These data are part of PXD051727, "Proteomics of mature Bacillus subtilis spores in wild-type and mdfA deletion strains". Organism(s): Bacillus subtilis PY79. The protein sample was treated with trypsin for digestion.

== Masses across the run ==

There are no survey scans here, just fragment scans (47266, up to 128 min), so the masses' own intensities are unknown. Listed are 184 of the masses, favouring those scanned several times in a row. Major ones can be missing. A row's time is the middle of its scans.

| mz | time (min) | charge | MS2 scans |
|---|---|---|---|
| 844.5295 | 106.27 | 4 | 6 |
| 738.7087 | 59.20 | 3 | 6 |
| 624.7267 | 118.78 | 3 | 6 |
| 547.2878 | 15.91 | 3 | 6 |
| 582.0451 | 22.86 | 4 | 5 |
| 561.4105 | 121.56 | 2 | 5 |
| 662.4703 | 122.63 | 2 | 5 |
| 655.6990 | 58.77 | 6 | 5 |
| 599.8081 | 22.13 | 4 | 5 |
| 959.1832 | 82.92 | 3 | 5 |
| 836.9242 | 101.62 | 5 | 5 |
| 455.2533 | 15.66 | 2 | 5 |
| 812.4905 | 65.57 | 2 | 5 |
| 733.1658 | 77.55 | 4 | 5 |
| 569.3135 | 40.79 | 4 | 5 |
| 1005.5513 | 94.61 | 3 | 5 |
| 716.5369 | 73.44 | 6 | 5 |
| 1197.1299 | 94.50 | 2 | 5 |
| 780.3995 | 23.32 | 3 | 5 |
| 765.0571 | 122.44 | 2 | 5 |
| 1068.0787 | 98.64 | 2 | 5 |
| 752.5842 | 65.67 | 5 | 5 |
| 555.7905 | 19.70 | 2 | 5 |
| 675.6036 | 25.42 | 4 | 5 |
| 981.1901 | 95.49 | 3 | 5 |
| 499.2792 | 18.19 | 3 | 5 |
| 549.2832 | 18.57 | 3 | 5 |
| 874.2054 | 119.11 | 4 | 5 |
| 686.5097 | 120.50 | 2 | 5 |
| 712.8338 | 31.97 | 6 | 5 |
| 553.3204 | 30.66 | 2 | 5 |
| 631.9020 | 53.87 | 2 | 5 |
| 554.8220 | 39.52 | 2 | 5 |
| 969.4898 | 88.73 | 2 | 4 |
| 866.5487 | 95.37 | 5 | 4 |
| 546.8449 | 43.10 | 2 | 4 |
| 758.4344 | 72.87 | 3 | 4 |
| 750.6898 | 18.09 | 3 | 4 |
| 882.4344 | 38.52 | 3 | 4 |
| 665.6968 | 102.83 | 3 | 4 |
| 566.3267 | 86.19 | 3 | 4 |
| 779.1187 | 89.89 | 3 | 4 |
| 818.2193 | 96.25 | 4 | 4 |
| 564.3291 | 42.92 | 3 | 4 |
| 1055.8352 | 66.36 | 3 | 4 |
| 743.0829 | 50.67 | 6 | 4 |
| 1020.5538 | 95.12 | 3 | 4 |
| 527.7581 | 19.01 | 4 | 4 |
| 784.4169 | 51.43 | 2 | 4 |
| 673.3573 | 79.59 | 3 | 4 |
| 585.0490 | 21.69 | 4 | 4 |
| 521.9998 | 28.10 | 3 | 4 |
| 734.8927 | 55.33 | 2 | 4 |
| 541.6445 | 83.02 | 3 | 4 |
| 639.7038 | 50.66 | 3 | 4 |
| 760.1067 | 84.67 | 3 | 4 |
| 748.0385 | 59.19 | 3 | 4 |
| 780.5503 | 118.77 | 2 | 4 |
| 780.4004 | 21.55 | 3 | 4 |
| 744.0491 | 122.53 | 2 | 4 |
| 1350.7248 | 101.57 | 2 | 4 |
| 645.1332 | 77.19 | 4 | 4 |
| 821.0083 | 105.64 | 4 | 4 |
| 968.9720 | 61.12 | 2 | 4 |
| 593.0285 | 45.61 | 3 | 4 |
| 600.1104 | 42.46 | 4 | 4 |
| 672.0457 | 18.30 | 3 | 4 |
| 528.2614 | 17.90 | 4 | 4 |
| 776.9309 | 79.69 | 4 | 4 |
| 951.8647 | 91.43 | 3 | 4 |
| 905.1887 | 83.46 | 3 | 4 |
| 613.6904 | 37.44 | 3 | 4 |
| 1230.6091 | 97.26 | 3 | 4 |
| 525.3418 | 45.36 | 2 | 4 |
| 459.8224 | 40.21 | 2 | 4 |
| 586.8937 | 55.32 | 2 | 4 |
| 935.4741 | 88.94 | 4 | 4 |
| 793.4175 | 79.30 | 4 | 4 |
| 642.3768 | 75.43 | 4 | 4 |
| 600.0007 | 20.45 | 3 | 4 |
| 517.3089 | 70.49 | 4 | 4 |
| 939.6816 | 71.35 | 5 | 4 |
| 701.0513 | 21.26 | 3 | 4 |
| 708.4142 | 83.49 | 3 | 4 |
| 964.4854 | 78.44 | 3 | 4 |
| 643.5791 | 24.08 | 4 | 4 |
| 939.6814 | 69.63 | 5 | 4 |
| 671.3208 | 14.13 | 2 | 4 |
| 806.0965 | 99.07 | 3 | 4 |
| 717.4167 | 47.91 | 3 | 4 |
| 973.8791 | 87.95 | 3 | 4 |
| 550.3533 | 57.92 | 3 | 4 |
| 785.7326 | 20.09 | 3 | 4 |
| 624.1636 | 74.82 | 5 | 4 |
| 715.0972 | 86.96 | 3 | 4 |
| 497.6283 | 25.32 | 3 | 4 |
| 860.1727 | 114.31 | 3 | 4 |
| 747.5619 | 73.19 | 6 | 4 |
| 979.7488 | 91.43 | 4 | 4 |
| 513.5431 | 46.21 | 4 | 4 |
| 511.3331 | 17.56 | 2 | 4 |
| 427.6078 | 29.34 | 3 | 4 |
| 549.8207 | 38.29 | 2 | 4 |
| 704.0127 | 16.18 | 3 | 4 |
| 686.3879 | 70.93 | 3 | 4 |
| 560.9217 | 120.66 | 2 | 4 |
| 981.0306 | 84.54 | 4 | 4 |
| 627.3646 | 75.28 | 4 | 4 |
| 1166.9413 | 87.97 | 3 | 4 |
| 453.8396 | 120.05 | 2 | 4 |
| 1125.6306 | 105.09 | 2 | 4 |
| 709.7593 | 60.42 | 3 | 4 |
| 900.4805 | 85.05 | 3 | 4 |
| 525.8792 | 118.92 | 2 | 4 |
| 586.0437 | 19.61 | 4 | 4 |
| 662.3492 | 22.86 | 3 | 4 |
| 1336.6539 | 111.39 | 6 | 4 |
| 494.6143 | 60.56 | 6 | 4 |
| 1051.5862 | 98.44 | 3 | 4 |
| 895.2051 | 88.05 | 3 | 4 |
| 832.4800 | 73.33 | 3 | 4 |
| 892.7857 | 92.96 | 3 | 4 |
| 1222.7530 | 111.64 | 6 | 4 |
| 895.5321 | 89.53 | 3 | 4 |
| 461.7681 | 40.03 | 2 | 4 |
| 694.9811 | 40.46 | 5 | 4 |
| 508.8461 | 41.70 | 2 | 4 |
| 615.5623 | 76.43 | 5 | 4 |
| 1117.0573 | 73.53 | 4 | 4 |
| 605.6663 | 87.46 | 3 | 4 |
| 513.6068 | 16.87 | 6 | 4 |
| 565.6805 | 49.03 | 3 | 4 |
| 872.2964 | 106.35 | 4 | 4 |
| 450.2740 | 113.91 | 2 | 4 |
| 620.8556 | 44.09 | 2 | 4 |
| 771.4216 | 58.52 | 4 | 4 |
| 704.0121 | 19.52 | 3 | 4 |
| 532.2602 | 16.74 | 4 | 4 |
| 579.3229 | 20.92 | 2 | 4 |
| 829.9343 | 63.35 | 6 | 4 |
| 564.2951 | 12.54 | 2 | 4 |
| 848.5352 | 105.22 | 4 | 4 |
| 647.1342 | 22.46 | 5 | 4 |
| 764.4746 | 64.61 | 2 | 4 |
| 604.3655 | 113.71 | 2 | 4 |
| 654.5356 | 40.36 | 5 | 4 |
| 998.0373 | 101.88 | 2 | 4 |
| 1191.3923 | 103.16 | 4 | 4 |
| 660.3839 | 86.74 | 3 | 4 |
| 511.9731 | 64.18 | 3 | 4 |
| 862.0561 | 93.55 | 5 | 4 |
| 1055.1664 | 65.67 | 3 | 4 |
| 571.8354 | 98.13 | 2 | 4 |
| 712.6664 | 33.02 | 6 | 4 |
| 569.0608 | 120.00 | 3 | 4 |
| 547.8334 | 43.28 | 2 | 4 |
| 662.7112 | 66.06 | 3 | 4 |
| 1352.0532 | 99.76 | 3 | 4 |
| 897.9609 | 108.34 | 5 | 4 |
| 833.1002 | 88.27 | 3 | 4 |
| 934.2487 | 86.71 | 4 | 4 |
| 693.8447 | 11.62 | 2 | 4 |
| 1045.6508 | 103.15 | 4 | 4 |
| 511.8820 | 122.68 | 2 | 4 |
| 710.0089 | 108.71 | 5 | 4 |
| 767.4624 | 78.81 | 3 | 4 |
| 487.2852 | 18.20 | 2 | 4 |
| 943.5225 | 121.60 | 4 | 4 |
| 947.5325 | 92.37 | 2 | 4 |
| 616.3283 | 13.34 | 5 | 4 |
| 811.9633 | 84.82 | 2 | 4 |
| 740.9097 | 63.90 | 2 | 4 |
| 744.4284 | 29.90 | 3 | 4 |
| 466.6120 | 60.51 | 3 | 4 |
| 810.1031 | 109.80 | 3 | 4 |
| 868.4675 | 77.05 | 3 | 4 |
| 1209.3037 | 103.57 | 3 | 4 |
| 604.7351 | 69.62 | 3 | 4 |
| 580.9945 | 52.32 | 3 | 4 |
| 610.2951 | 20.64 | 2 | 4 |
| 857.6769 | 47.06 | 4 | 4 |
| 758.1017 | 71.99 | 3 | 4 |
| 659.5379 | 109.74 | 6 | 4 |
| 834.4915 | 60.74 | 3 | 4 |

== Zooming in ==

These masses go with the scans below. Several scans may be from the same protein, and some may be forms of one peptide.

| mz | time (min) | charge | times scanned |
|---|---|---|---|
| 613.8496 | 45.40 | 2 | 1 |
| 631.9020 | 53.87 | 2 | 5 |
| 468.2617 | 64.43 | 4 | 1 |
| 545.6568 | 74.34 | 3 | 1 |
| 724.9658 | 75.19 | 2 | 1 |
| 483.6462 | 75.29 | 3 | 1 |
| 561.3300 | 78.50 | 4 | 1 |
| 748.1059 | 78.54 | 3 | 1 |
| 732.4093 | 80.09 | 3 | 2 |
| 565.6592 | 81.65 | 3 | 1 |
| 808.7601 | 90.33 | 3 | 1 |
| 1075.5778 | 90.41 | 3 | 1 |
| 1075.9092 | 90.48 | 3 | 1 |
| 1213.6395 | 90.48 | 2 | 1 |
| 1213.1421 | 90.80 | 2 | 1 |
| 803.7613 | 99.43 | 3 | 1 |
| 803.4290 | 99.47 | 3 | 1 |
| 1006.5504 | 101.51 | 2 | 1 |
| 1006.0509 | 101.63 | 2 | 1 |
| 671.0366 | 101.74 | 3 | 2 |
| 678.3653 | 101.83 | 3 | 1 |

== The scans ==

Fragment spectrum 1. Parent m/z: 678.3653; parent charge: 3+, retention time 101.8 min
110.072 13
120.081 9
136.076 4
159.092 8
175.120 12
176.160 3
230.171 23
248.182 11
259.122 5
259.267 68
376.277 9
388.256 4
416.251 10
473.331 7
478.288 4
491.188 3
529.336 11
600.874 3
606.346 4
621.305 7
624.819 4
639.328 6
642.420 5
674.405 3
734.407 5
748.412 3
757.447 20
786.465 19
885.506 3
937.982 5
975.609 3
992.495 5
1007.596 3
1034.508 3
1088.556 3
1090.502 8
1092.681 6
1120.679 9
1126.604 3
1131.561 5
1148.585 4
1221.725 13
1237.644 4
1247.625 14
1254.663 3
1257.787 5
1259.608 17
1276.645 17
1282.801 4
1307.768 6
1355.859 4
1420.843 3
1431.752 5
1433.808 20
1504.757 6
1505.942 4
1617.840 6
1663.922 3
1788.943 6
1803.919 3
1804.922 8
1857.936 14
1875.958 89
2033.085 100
Fragment annotation:
159.092: immonium W
175.120: y1
230.171: whole tag
388.256: a1
416.251: b1
529.336: b2
642.420: b3
757.447: b4
786.465: y7
885.506: b5
1034.508: y10-NH3
1131.561: y11-NH3
1148.585: y11
1247.625: b9
1259.608: y12-NH3
1276.645: y12
1431.752: b11
1504.757: y14
1617.840: y15
2033.085: p
Proposed peptide: (tmt)-WILDQPGADIALWGAR, carrying a sodium ion in place of a proton (+21.982 Da) at an undetermined site - 90%
Protein: Aldo-keto reductase YhdN (yhdN, P80874)

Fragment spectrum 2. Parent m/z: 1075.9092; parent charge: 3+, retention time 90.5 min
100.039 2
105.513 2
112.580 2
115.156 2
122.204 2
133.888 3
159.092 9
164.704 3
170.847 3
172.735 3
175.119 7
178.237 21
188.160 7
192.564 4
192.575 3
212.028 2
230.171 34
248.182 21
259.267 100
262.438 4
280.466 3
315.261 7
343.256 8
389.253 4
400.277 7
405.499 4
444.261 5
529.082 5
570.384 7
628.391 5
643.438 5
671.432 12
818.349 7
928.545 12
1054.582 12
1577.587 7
Fragment annotation:
159.092: immonium W
175.119: y1
230.171: whole tag
315.261: a1
343.256: b1
389.253: y3
400.277: b2
570.384: b4
643.438: a5
671.432: b5
928.545: b7
Proposed peptide: (tmt)-IGLGTWAIGGTM(ox)WGGTDEK(tmt)TSIETIR isolated at M+1 - 75%; or (tmt)-IGLGTWAIGGTMW(ox)GGTDEK(tmt)TSIETIR isolated at M+1 - 15%
The peaks do not settle the modification site.
Protein: Aldo-keto reductase YhdN (yhdN, P80874)

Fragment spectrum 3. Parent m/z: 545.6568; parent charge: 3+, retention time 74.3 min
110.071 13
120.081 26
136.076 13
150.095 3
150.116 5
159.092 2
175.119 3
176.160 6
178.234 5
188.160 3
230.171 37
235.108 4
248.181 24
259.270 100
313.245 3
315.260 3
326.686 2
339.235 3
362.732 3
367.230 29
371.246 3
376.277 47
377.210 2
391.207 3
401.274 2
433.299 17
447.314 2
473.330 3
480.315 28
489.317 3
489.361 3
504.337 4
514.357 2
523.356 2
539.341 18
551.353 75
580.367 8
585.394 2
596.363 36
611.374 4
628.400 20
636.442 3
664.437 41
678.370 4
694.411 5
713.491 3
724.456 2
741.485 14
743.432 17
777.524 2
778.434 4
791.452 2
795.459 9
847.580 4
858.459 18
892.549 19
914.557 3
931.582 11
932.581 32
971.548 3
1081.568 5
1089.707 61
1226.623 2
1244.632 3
Fragment annotation:
110.071: immonium H
120.081: immonium F
136.076: immonium Y
230.171: whole tag
339.235: a1
367.230: b1
376.277: y1
480.315: b2
523.356: a3
539.341: y2
551.353: b3
596.363: y3
636.442: a4
664.437: b4
743.432: y4
777.524: b5
858.459: y5
892.549: b6
971.548: y6
Proposed peptide: (tmt)-HIALIDFGYK(tmt) - 90%
Protein: Carbamoyl phosphate synthase arginine-specific small chain (carA, P36838)

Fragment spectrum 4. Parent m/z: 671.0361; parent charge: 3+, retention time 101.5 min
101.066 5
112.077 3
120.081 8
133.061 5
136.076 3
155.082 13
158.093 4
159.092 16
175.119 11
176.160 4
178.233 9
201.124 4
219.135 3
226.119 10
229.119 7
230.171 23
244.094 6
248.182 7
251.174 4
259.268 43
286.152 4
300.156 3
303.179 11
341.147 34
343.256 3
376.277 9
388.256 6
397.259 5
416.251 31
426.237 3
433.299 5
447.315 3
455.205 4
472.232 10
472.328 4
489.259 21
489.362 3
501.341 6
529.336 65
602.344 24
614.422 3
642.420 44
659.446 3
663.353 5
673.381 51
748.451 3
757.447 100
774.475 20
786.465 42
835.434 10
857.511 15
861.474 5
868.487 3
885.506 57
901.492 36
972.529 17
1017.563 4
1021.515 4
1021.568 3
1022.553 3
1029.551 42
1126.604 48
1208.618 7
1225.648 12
Relative to scan 1, this peptide measures about 21.99 Da lighter. Recurring here: scan 1's b1, b2, b3, b4, b5, y1 and y7. Moved by the same mass: scan 1's b9 to 1225.648, y11 to 1126.604.
Fragment annotation:
155.082: int PG
158.093: y1-NH3
159.092: immonium W
175.119: y1
201.124: int LD-CO
226.119: int QP
229.119: int LD
230.171: whole tag
244.094: int DQ
286.152: y3-NH3
300.156: int ADI
303.179: y3
341.147: int DQP
388.256: a1
416.251: b1
472.232: y4-NH3
489.259: y4
501.341: a2
529.336: b2
602.344: y5
614.422: a3
642.420: b3
673.381: y6
757.447: b4
786.465: y7
857.511: a5
868.487: b5-NH3
885.506: b5
901.492: y8
972.529: y9
1021.568: b7-H2O
1022.553: b7-NH3
1029.551: y10
1126.604: y11
1208.618: b9-NH3
1225.648: b9
Proposed peptide: (tmt)-WILDQPGADIALWGAR - 99%
Protein: Aldo-keto reductase YhdN (yhdN, P80874)

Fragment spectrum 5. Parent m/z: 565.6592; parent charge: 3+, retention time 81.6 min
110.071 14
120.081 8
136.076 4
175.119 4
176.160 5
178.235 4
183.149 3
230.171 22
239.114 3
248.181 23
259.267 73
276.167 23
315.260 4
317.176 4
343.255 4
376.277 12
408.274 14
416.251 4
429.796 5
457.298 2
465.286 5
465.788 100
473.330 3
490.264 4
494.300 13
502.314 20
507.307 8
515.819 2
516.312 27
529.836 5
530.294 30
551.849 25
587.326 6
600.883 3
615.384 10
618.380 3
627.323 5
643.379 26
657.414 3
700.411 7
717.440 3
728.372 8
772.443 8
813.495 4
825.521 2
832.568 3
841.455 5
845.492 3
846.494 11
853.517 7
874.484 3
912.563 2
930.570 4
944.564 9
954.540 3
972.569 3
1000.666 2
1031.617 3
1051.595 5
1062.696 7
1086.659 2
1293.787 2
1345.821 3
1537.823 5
Fragment annotation:
110.071: immonium H
175.119: y1
230.171: whole tag
276.167: y2
416.251: b1
465.286: int LLTH
490.264: y4
530.294: b2
615.384: a3
627.323: y5
643.379: b3
728.372: y6
825.521: a5
841.455: y7
853.517: b5
954.540: y8
1051.595: y9
Proposed peptide: (tmt)-WNIPLLTHVDTR isolated at M+1 - 99%
Protein: Carbamoyl phosphate synthase arginine-specific small chain (carA, P36838)

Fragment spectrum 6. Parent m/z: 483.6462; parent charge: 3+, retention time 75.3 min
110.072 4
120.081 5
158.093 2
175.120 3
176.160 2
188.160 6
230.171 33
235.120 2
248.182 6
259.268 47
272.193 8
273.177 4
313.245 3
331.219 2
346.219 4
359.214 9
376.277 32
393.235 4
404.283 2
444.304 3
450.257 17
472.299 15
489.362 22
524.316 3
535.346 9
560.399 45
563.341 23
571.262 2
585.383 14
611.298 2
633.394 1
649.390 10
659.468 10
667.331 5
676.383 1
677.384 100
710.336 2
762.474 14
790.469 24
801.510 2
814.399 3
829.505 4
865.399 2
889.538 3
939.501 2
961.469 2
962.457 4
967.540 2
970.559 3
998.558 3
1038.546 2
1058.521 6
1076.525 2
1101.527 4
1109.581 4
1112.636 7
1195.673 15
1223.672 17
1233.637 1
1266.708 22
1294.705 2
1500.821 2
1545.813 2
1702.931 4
Fragment annotation:
230.171: whole tag
272.193: y3-NH3²⁺
376.277: y1
393.235: b1
450.257: b2
489.362: y2
535.346: a3
560.399: y3
563.341: b3
649.390: a4
659.468: y4
677.384: b4
762.474: a5
790.469: b5
889.538: b6
Proposed peptide: (tmt)-YGINIVAIK(tmt) - 99%
Protein: Ktr system potassium uptake protein C (ktrC, P39760)

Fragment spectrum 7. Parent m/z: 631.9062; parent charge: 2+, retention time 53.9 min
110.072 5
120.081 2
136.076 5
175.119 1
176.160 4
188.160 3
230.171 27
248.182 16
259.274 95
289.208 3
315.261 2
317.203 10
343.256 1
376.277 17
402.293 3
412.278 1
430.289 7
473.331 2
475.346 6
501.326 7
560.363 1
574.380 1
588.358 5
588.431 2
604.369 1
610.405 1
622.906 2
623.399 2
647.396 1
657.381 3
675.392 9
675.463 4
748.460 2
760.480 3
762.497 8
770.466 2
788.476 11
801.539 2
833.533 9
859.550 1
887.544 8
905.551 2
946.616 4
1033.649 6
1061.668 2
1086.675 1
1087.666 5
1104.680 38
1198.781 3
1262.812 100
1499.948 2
Fragment annotation:
230.171: whole tag
289.208: a1
317.203: b1
376.277: y1
402.293: a2
412.278: b2-H2O
430.289: b2
473.331: a3
475.346: y2
501.326: b3
560.363: a4
588.358: b4
588.431: y3
622.906: p-H2O²⁺
623.399: p-NH3²⁺
647.396: a5
657.381: b5-H2O
675.392: b5
675.463: y4
760.480: a6
762.497: y5
770.466: b6-H2O
788.476: b6
833.533: y6
859.550: a7
887.544: b7
946.616: y7
1262.812: p
Proposed peptide: (tmt)-SIASSLVK(tmt) - 99%
Protein: Carbamoyl phosphate synthase arginine-specific small chain (carA, P36838)

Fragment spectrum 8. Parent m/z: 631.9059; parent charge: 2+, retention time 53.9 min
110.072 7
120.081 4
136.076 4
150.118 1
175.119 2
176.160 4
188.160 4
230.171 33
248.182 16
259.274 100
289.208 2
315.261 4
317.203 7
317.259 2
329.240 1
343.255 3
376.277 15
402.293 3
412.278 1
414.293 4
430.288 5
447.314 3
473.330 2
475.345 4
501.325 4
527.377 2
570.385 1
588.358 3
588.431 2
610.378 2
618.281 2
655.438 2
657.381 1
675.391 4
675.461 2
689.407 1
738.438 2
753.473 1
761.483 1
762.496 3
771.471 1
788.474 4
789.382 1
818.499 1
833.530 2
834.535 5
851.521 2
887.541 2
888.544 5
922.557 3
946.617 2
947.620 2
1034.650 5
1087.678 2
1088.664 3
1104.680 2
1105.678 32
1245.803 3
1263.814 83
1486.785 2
Same precursor as scan 7 and at about the same time. Shared peaks include scan 7's b7, y1, y2, y3, y4, y5, y6 and y7.
Fragment annotation:
230.171: whole tag
289.208: a1
317.203: b1
376.277: y1
402.293: a2
412.278: b2-H2O
430.288: b2
473.330: a3
475.345: y2
501.325: b3
588.358: b4
588.431: y3
657.381: b5-H2O
675.391: b5
675.461: y4
762.496: y5
788.474: b6
833.530: y6
887.541: b7
946.617: y7
947.620: y7+i
Proposed peptide: (tmt)-SIASSLVK(tmt) - 99%
Protein: Carbamoyl phosphate synthase arginine-specific small chain (carA, P36838)

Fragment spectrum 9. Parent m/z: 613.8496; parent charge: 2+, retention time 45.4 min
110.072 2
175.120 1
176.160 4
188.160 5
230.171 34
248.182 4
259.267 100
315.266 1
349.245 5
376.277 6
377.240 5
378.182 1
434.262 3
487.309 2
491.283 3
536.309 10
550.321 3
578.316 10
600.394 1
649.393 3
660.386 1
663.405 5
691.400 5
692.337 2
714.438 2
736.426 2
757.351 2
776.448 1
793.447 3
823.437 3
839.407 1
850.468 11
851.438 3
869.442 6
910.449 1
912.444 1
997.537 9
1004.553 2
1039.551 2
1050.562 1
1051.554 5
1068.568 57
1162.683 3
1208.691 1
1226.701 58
Fragment annotation:
230.171: whole tag
349.245: a1
376.277: y1
377.240: b1
434.262: b2
491.283: b3
536.309: y2
550.321: a4
578.316: b4
649.393: y3
663.405: a5
691.400: b5
736.426: y4
793.447: y5
823.437: a6
850.468: y6
851.438: b6
1226.701: p
Proposed peptide: (tmt)-FGGSIC(cam)K(tmt) - 99%
Protein: Ktr system potassium uptake protein C (ktrC, P39760) (or a close relative)
Probably mixed in: (tmt)-SAVINTLHNASQK(tmt), charge 3, m/z 614.35; its peaks: b3 487.309, b4 600.394, b5 714.438, y5 776.448

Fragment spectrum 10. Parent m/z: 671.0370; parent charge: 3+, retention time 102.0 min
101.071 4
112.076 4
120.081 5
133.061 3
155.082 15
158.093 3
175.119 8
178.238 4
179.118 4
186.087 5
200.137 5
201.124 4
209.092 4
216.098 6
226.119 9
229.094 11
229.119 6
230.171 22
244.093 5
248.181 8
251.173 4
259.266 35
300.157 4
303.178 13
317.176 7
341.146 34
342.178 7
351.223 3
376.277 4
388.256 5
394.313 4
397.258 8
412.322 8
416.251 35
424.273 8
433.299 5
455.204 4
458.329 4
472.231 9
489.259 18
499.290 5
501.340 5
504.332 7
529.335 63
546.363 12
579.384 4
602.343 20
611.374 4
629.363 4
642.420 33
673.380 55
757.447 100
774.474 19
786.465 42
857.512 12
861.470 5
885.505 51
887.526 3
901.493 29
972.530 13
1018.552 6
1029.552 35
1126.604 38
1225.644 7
The same precursor as scan 4. Shared peaks include that scan's y4, y5, y6, y7, y8, y9, y10 and y11.
Fragment annotation:
101.071: immonium Q
155.082: int PG
158.093: y1-NH3
175.119: y1
201.124: int LD-CO
216.098: int DQ-CO
226.119: int QP
229.119: int LD
230.171: whole tag
244.093: int DQ
300.157: int ADI
303.178: y3
341.146: int DQP
388.256: a1
416.251: b1
472.231: y4-NH3
489.259: y4
501.340: a2
529.335: b2
602.343: y5
642.420: b3
673.380: y6
757.447: b4
786.465: y7
857.512: a5
885.505: b5
901.493: y8
972.530: y9
1029.552: y10
1126.604: y11
1225.644: b9
Proposed peptide: (tmt)-WILDQPGADIALWGAR - 99%
Protein: Aldo-keto reductase YhdN (yhdN, P80874)

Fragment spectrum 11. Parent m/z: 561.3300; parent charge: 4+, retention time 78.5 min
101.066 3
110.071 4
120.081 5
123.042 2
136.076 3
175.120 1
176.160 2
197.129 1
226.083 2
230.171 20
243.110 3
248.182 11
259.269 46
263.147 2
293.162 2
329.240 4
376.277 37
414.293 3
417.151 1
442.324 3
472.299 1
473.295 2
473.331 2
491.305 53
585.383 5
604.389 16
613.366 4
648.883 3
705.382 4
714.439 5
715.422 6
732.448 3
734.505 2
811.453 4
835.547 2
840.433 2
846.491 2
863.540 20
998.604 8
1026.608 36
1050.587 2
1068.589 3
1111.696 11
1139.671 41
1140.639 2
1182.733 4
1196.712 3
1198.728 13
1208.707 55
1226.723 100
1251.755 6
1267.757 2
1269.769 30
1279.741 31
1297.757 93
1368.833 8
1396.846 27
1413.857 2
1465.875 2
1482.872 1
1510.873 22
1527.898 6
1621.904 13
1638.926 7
Fragment annotation:
120.081: immonium F
136.076: immonium Y
230.171: whole tag
243.110: int NQ
376.277: y1
473.295: y2-H2O
491.305: y2
604.389: y3
714.439: y4-H2O
715.422: y4-NH3
732.448: y4
734.505: b2
811.453: b10-NH3²⁺
835.547: a3
846.491: y5
863.540: b3
1026.608: b4
1198.728: a6
1208.707: b6-H2O
1226.723: b6
1269.769: a7
1279.741: b7-H2O
1297.757: b7
1482.872: a9
1510.873: b9
1621.904: b10-NH3
1638.926: b10
Proposed peptide: (tmt)-FK(tmt)EYLSAVNQLDK(tmt) - 99%
Protein: Aldo-keto reductase YhdN (yhdN, P80874)

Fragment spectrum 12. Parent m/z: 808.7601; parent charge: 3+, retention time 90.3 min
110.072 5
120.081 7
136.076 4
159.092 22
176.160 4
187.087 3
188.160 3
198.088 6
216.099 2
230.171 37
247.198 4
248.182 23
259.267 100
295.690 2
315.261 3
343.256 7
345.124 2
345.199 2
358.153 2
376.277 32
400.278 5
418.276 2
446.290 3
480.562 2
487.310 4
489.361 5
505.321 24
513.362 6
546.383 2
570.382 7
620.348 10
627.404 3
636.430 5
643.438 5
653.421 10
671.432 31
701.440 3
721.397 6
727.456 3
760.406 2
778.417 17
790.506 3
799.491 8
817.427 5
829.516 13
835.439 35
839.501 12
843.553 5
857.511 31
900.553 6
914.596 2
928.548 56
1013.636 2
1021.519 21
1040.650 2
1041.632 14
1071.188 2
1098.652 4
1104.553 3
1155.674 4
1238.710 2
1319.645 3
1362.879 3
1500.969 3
Fragment annotation:
159.092: immonium W
198.088: int GGT-H2O
216.099: int GGT
230.171: whole tag
315.261: a1
343.256: b1
376.277: y1
400.278: b2
487.310: y2-H2O
505.321: y2
513.362: b3
570.382: b4
620.348: y3
643.438: a5
653.421: b5-H2O
671.432: b5
721.397: y4
760.406: y5-H2O
778.417: y5
817.427: y6-H2O
829.516: a6
835.439: y6
839.501: b6-H2O
857.511: b6
900.553: a7
928.548: b7
1013.636: a8
1021.519: y7
1041.632: b8
1098.652: b9
1104.553: y8-CH4SO
1155.674: b10
1238.710: b11-H2O
1319.645: y11-CH4SO
Proposed peptide: (tmt)-IGLGTWAIGGTM(ox)WGGTDEK(tmt) - 99%
Protein: Aldo-keto reductase YhdN (yhdN, P80874)

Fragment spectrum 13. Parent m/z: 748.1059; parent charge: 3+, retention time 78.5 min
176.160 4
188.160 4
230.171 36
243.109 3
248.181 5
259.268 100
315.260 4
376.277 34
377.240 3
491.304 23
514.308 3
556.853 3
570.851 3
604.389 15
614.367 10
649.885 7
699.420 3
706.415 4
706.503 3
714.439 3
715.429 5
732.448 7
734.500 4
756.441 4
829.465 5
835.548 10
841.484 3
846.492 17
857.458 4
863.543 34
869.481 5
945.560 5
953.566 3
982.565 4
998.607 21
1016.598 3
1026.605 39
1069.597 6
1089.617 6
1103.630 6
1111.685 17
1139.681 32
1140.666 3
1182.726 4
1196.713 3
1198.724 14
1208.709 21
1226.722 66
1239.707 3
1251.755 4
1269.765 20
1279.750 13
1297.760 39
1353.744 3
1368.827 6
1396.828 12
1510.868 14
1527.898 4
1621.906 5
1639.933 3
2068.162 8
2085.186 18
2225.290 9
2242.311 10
Same neutral mass as scan 11, in a different charge state and at about the same time. The peaks in common include that scan's b6, b7, b9, y1, y2, y3, y4 and y5.
Fragment annotation:
230.171: whole tag
243.109: int NQ
376.277: y1
377.240: b1
491.304: y2
604.389: y3
706.503: a2
714.439: y4-H2O
732.448: y4
734.500: b2
829.465: y5-NH3
835.548: a3
846.492: y5
863.543: b3
945.560: y6
998.607: a4
1016.598: y7
1026.605: b4
1103.630: y8
1139.681: b5
1198.724: a6
1208.709: b6-H2O
1226.722: b6
1269.765: a7
1279.750: b7-H2O
1297.760: b7
1368.827: a8
1396.828: b8
1510.868: b9
1621.906: b10-NH3
2242.311: p
Proposed peptide: (tmt)-FK(tmt)EYLSAVNQLDK(tmt) - 99%
Protein: Aldo-keto reductase YhdN (yhdN, P80874)

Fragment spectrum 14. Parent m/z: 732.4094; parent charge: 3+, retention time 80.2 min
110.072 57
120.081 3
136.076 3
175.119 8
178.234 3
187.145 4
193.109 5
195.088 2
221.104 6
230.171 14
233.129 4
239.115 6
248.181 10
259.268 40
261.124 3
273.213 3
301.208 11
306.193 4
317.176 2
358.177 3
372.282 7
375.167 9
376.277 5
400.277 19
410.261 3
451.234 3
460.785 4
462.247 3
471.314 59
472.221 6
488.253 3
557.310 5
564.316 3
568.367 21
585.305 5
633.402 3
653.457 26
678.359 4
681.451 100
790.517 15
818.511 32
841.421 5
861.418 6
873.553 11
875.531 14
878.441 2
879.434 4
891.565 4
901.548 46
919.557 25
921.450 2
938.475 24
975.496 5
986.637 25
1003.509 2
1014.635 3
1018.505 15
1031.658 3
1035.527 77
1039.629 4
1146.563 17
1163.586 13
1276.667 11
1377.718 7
Fragment annotation:
110.072: immonium H
120.081: immonium F
136.076: immonium Y
175.119: y1
221.104: int HT-H2O
230.171: whole tag
233.129: int PY-CO
239.115: int HT
261.124: int PY
273.213: a1
301.208: b1
358.177: int PPY
372.282: a2
375.167: int PYN
400.277: b2
451.234: y3
471.314: b3
472.221: int PPYN
488.253: int PYNL
564.316: y4
568.367: b4
585.305: int PPYNL
653.457: a5
678.359: y5
681.451: b5
790.517: a6
818.511: b6
841.421: y6
891.565: a7
901.548: b7-H2O
919.557: b7
921.450: y7-NH3
938.475: y7
1014.635: b8-H2O
1018.505: y8-NH3
1035.527: y8
1146.563: y9-NH3
1163.586: y9
1276.667: y10
1377.718: y11
Proposed peptide: (tmt)-AVAPLHTIQPPYNLFER - 99%
Protein: Aldo-keto reductase YhdN (yhdN, P80874)

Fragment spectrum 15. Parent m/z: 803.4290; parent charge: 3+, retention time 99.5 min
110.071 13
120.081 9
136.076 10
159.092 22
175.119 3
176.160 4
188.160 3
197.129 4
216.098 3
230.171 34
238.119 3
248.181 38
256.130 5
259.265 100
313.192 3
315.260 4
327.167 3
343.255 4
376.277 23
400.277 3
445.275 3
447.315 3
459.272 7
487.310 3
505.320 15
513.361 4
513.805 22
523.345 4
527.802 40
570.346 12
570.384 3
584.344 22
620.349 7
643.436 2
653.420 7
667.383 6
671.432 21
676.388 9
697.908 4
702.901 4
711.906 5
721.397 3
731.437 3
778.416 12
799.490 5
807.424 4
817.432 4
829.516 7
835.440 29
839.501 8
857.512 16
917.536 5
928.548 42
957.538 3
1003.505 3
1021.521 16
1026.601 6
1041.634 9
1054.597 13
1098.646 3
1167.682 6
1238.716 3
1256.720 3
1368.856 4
Against scan 12, the neutral mass is about 15.99 Da lighter. The peaks in common include that scan's b9, y1, y2, y3, y4, y5, y6 and y7.
Fragment annotation:
159.092: immonium W
216.098: int GGT
230.171: whole tag
315.260: a1
343.255: b1
376.277: y1
400.277: b2
487.310: y2-H2O
505.320: y2
513.361: b3
570.384: b4
620.349: y3
643.436: a5
653.420: b5-H2O
671.432: b5
721.397: y4
778.416: y5
817.432: y6-H2O
829.516: a6
835.440: y6
839.501: b6-H2O
857.512: b6
928.548: b7
1003.505: y7-H2O
1021.521: y7
1041.634: b8
1098.646: b9
1238.716: b11-H2O
1256.720: b11
Proposed peptide: (tmt)-IGLGTWAIGGTMWGGTDEK(tmt) - 99%
Protein: Aldo-keto reductase YhdN (yhdN, P80874)

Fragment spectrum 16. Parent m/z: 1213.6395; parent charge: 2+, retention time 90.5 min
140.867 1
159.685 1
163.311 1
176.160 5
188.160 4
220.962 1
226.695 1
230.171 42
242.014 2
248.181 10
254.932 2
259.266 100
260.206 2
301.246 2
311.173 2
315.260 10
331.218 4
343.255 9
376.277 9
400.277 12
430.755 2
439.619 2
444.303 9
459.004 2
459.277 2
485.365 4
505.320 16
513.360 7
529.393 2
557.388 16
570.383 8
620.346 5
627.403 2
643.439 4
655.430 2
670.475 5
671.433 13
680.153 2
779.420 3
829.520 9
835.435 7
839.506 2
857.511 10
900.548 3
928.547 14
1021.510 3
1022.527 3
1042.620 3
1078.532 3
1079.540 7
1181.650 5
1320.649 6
Fragment annotation:
230.171: whole tag
315.260: a1
343.255: b1
376.277: y1
400.277: b2
485.365: a3
505.320: y2
513.360: b3
570.383: b4
620.346: y3
643.439: a5
671.433: b5
829.520: a6
835.435: y6
839.506: b6-H2O
857.511: b6
900.548: a7
928.547: b7
1021.510: y7
Proposed peptide: (tmt)-IGLGTWAIGGTM(ox)WGGTDEK(tmt) isolated at M+2 - 98%
Protein: Aldo-keto reductase YhdN (yhdN, P80874)

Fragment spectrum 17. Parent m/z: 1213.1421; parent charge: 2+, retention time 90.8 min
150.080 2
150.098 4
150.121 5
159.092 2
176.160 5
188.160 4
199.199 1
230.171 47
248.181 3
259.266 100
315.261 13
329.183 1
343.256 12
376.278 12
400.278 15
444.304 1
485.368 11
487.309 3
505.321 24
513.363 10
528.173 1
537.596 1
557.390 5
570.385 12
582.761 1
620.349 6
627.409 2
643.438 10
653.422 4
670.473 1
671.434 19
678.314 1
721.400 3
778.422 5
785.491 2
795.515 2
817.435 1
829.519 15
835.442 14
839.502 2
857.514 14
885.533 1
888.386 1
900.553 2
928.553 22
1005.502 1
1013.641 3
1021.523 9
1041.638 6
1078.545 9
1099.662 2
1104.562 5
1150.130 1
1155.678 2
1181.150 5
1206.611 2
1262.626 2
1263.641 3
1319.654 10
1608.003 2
Fragment annotation:
159.092: immonium W
230.171: whole tag
315.261: a1
329.183: int GLGT
343.256: b1
376.278: y1
400.278: b2
485.368: a3
487.309: y2-H2O
505.321: y2
513.363: b3
570.385: b4
620.349: y3
643.438: a5
653.422: b5-H2O
671.434: b5
721.400: y4
778.422: y5
817.435: y6-H2O
829.519: a6
835.442: y6
839.502: b6-H2O
857.514: b6
900.553: a7
928.553: b7
1013.641: a8
1021.523: y7
1041.638: b8
1104.562: y8-CH4SO
1155.678: b10
1262.626: y10-CH4SO
1319.654: y11-CH4SO
Proposed peptide: (tmt)-IGLGTWAIGGTM(ox)WGGTDEK(tmt) isolated at M+1 - 98%
Protein: Aldo-keto reductase YhdN (yhdN, P80874)

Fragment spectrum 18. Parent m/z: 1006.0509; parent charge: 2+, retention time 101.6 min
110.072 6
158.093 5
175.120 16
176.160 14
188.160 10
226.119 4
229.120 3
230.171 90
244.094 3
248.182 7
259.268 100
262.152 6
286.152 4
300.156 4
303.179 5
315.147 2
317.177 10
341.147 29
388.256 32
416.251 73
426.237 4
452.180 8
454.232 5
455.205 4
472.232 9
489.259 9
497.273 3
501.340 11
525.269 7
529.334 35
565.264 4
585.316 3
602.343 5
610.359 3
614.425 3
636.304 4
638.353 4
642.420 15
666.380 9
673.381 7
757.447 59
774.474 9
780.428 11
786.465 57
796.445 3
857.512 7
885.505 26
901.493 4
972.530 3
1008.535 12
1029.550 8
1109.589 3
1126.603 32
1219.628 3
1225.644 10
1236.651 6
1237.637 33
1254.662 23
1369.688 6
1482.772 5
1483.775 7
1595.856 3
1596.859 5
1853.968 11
Same neutral mass as scan 4, in a different charge state and at about the same time. The peaks in common include scan 4's y4, y5, y6, y7, y8, y9, y10 and y11.
Fragment annotation:
158.093: y1-NH3
175.120: y1
226.119: int QP
229.120: int LD
230.171: whole tag
244.094: int DQ
286.152: y3-NH3
300.156: int ADI
303.179: y3
315.147: int WGA
341.147: int DQP
388.256: a1
416.251: b1
454.232: int LDQP
472.232: y4-NH3
489.259: y4
501.340: a2
525.269: int PGADIA
529.334: b2
585.316: y5-NH3
602.343: y5
614.425: a3
642.420: b3
673.381: y6
757.447: b4
786.465: y7
857.512: a5
885.505: b5
901.493: y8
972.530: y9
1029.550: y10
1126.603: y11
1225.644: b9
1236.651: y12-H2O
1237.637: y12-NH3
1254.662: y12
1369.688: y13
1482.772: y14
1483.775: y14+i
1595.856: y15
1596.859: y15+i
Proposed peptide: (tmt)-WILDQPGADIALWGAR - 99%
Protein: Aldo-keto reductase YhdN (yhdN, P80874)

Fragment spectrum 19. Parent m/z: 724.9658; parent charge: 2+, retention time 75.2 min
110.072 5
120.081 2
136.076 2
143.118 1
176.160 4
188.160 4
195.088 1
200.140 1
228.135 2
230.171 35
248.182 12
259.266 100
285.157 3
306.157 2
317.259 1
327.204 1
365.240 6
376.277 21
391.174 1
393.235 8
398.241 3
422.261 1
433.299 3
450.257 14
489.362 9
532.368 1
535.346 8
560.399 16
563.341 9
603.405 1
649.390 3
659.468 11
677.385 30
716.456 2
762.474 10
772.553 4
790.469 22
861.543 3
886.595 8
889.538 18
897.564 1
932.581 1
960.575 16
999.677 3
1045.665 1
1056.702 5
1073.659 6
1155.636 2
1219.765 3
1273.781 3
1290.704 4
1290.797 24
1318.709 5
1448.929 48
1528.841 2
Same neutral mass as scan 6, at another charge and at about the same time. Shared peaks include scan 6's b3, b4, b5, b6, y1, y2, y3 and y4.
Fragment annotation:
136.076: immonium Y
200.140: int IN-CO
228.135: int IN
230.171: whole tag
285.157: int GIN
327.204: int NIV
365.240: a1
376.277: y1
393.235: b1
398.241: int GINI
422.261: a2
450.257: b2
489.362: y2
535.346: a3
560.399: y3
563.341: b3
649.390: a4
659.468: y4
677.385: b4
716.456: p-NH3²⁺
762.474: a5
772.553: y5
790.469: b5
861.543: a6
886.595: y6
889.538: b6
932.581: a7
960.575: b7
999.677: y7
1045.665: a8
1056.702: y8
1073.659: b8
1448.929: p
Proposed peptide: (tmt)-YGINIVAIK(tmt) - 99%
Protein: Ktr system potassium uptake protein C (ktrC, P39760)

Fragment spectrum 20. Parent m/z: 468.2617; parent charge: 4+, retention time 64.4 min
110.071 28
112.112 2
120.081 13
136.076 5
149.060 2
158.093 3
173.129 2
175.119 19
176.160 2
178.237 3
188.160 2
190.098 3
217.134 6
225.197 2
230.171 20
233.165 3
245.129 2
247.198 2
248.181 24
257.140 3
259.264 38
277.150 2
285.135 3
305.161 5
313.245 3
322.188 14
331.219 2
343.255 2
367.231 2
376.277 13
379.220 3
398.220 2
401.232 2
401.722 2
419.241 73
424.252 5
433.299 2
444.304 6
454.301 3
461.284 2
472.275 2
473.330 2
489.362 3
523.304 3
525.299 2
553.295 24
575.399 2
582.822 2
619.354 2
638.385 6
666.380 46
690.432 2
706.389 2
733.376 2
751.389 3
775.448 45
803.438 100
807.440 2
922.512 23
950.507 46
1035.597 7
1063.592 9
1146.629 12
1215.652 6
Fragment annotation:
110.071: immonium H
120.081: immonium F
158.093: y1-NH3
175.119: y1
217.134: int PF-CO
230.171: whole tag
245.129: int PF
257.140: int HF-CO
277.150: b3²⁺
285.135: int HF
305.161: y2-NH3
322.188: y2
398.220: int IHF
401.232: y3-H2O
419.241: y3
424.252: b2
525.299: a3
553.295: b3
582.822: b8²⁺
619.354: y5
638.385: a4
666.380: b4
706.389: y6
775.448: a5
803.438: b5
807.440: y7
922.512: a6
950.507: b6
1035.597: a7
1063.592: b7
1146.629: b8-H2O
Proposed peptide: (tmt)-GHEIHFITSSIPFR - 99%
Protein: N-acetyl-alpha-D-glucosaminyl L-malate synthase (bshA, P42982)

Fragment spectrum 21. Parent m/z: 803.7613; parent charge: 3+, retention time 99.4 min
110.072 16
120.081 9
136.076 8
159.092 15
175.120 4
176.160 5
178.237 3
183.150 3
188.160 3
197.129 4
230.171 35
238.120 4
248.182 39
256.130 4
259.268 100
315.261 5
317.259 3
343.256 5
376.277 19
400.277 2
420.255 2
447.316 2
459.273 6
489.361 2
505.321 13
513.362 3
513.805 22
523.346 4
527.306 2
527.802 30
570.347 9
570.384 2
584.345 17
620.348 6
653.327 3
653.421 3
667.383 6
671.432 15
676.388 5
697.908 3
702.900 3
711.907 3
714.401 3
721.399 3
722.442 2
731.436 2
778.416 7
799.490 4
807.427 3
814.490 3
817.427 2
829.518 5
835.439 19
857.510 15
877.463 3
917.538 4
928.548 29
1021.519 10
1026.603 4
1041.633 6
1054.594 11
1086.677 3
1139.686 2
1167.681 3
Fragment annotation:
159.092: immonium W
230.171: whole tag
315.261: a1
343.256: b1
376.277: y1
400.277: b2
505.321: y2
513.362: b3
570.384: b4
620.348: y3
653.421: b5-H2O
671.432: b5
721.399: y4
778.416: y5
817.427: y6-H2O
829.518: a6
835.439: y6
857.510: b6
928.548: b7
1021.519: y7
1041.633: b8
Proposed peptide: (tmt)-IGLGTWAIGGTMWGGTDEK(tmt) isolated at M+1 - 99%
Protein: Aldo-keto reductase YhdN (yhdN, P80874)

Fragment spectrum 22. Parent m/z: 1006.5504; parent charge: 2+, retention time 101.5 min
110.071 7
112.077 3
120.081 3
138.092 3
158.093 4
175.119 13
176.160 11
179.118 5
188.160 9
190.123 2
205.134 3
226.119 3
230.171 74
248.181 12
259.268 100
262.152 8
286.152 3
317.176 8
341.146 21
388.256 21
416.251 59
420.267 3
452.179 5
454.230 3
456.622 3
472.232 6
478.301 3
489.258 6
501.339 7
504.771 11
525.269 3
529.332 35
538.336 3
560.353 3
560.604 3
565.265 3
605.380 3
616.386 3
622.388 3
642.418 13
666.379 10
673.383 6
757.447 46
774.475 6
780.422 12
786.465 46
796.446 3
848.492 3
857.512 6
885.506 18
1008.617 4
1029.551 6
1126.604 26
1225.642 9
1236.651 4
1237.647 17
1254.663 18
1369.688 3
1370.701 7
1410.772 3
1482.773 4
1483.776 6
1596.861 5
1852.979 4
Fragment annotation:
158.093: y1-NH3
175.119: y1
226.119: int QP
230.171: whole tag
286.152: y3-NH3
341.146: int DQP
388.256: a1
416.251: b1
454.230: int LDQP
472.232: y4-NH3
489.258: y4
501.339: a2
525.269: int PGADIA
529.332: b2
642.418: b3
673.383: y6
757.447: b4
786.465: y7
857.512: a5
885.506: b5
1029.551: y10
1126.604: y11
1225.642: b9
1236.651: y12-H2O
1237.647: y12-NH3
1254.663: y12
1369.688: y13
1370.701: y13+i
1482.773: y14
1483.776: y14+i
Proposed peptide: (tmt)-WILDQPGADIALWGAR isolated at M+1 - 99%
Protein: Aldo-keto reductase YhdN (yhdN, P80874)

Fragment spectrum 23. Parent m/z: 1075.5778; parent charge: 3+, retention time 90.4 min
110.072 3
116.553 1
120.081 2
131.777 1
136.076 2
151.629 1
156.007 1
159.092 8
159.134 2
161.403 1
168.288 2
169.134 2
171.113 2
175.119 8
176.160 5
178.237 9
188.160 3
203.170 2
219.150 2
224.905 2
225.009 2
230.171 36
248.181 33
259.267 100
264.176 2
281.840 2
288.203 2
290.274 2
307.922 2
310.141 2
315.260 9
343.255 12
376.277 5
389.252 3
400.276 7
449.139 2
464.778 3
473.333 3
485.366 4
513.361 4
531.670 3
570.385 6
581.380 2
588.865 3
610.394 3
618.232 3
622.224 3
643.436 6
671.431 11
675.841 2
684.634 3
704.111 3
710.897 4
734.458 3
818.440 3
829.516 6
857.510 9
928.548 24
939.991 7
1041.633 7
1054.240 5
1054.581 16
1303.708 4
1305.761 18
Against scan 12, this peptide measures about 800.45 Da heavier. Shared peaks include that scan's b1, b2, b3, b4, b5, b6, b7 and b8. Moved by the same mass: that scan's y2 to 1305.761 (y9 here).
Fragment annotation:
159.092: immonium W
175.119: y1
230.171: whole tag
288.203: y2
315.260: a1
343.255: b1
389.252: y3
400.276: b2
485.366: a3
513.361: b3
570.385: b4
588.865: y8²⁺
643.436: a5
671.431: b5
710.897: y10²⁺
818.440: y13²⁺
829.516: a6
857.510: b6
928.548: b7
1041.633: b8
1054.240: p-CH4SO³⁺
1054.581: p-CH4SO³⁺+i
1305.761: y9
Proposed peptide: (tmt)-IGLGTWAIGGTM(ox)WGGTDEK(tmt)TSIETIR - 90%
Protein: Aldo-keto reductase YhdN (yhdN, P80874)

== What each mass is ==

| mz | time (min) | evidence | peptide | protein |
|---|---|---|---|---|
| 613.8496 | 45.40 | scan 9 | (tmt)-FGGSIC(cam)K(tmt) | ktrC (or a close relative) |
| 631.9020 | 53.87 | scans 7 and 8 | (tmt)-SIASSLVK(tmt) | carA |
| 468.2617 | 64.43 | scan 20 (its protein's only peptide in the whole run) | (tmt)-GHEIHFITSSIPFR | bshA (rests on one peptide) |
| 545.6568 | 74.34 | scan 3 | (tmt)-HIALIDFGYK(tmt) | carA |
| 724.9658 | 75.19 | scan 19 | (tmt)-YGINIVAIK(tmt) | ktrC |
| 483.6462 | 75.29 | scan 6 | (tmt)-YGINIVAIK(tmt) | ktrC |
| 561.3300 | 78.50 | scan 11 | (tmt)-FK(tmt)EYLSAVNQLDK(tmt) | yhdN |
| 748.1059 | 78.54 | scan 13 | (tmt)-FK(tmt)EYLSAVNQLDK(tmt) | yhdN |
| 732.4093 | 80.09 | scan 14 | (tmt)-AVAPLHTIQPPYNLFER | yhdN |
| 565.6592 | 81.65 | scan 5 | (tmt)-WNIPLLTHVDTR isolated at M+1 | carA |
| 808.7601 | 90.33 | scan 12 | (tmt)-IGLGTWAIGGTM(ox)WGGTDEK(tmt) | yhdN |
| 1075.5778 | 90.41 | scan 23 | (tmt)-IGLGTWAIGGTM(ox)WGGTDEK(tmt)TSIETIR | yhdN |
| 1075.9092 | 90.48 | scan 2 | (tmt)-IGLGTWAIGGTM(ox)WGGTDEK(tmt)TSIETIR isolated at M+1 (site uncertain) | yhdN |
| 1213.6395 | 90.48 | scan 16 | (tmt)-IGLGTWAIGGTM(ox)WGGTDEK(tmt) isolated at M+2 | yhdN |
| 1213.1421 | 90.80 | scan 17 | (tmt)-IGLGTWAIGGTM(ox)WGGTDEK(tmt) isolated at M+1 | yhdN |
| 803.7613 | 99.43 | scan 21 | (tmt)-IGLGTWAIGGTMWGGTDEK(tmt) isolated at M+1 | yhdN |
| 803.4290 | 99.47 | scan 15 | (tmt)-IGLGTWAIGGTMWGGTDEK(tmt) | yhdN |
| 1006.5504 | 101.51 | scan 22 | (tmt)-WILDQPGADIALWGAR isolated at M+1 | yhdN |
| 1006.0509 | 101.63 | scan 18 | (tmt)-WILDQPGADIALWGAR | yhdN |
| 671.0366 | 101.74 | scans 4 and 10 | (tmt)-WILDQPGADIALWGAR | yhdN |
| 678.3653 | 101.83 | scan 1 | (tmt)-WILDQPGADIALWGAR, carrying a sodium ion in place of a proton (+21.982 Da) at an undetermined site | yhdN |

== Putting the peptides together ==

- Scans 1, 2, 4, 10, 11, 12, 13, 14, 15, 16, 17, 18, 21, 22 and 23: 5 peptides of Aldo-keto reductase YhdN (yhdN, P80874). These scans cover residues 16-41, 167-183, 238-250 and 267-282 of its 331 residues.
- Scans 3, 5, 7 and 8: 3 peptides of Carbamoyl phosphate synthase arginine-specific small chain (carA, P36838). These scans cover residues 102-113, 163-172 and 174-181 of its 353 residues.
- Scans 6, 9 and 19: 2 peptides of Ktr system potassium uptake protein C (ktrC, P39760). These scans cover residues 13-19 and 172-180 of its 221 residues. 1 of the peptides could also come from a close relative.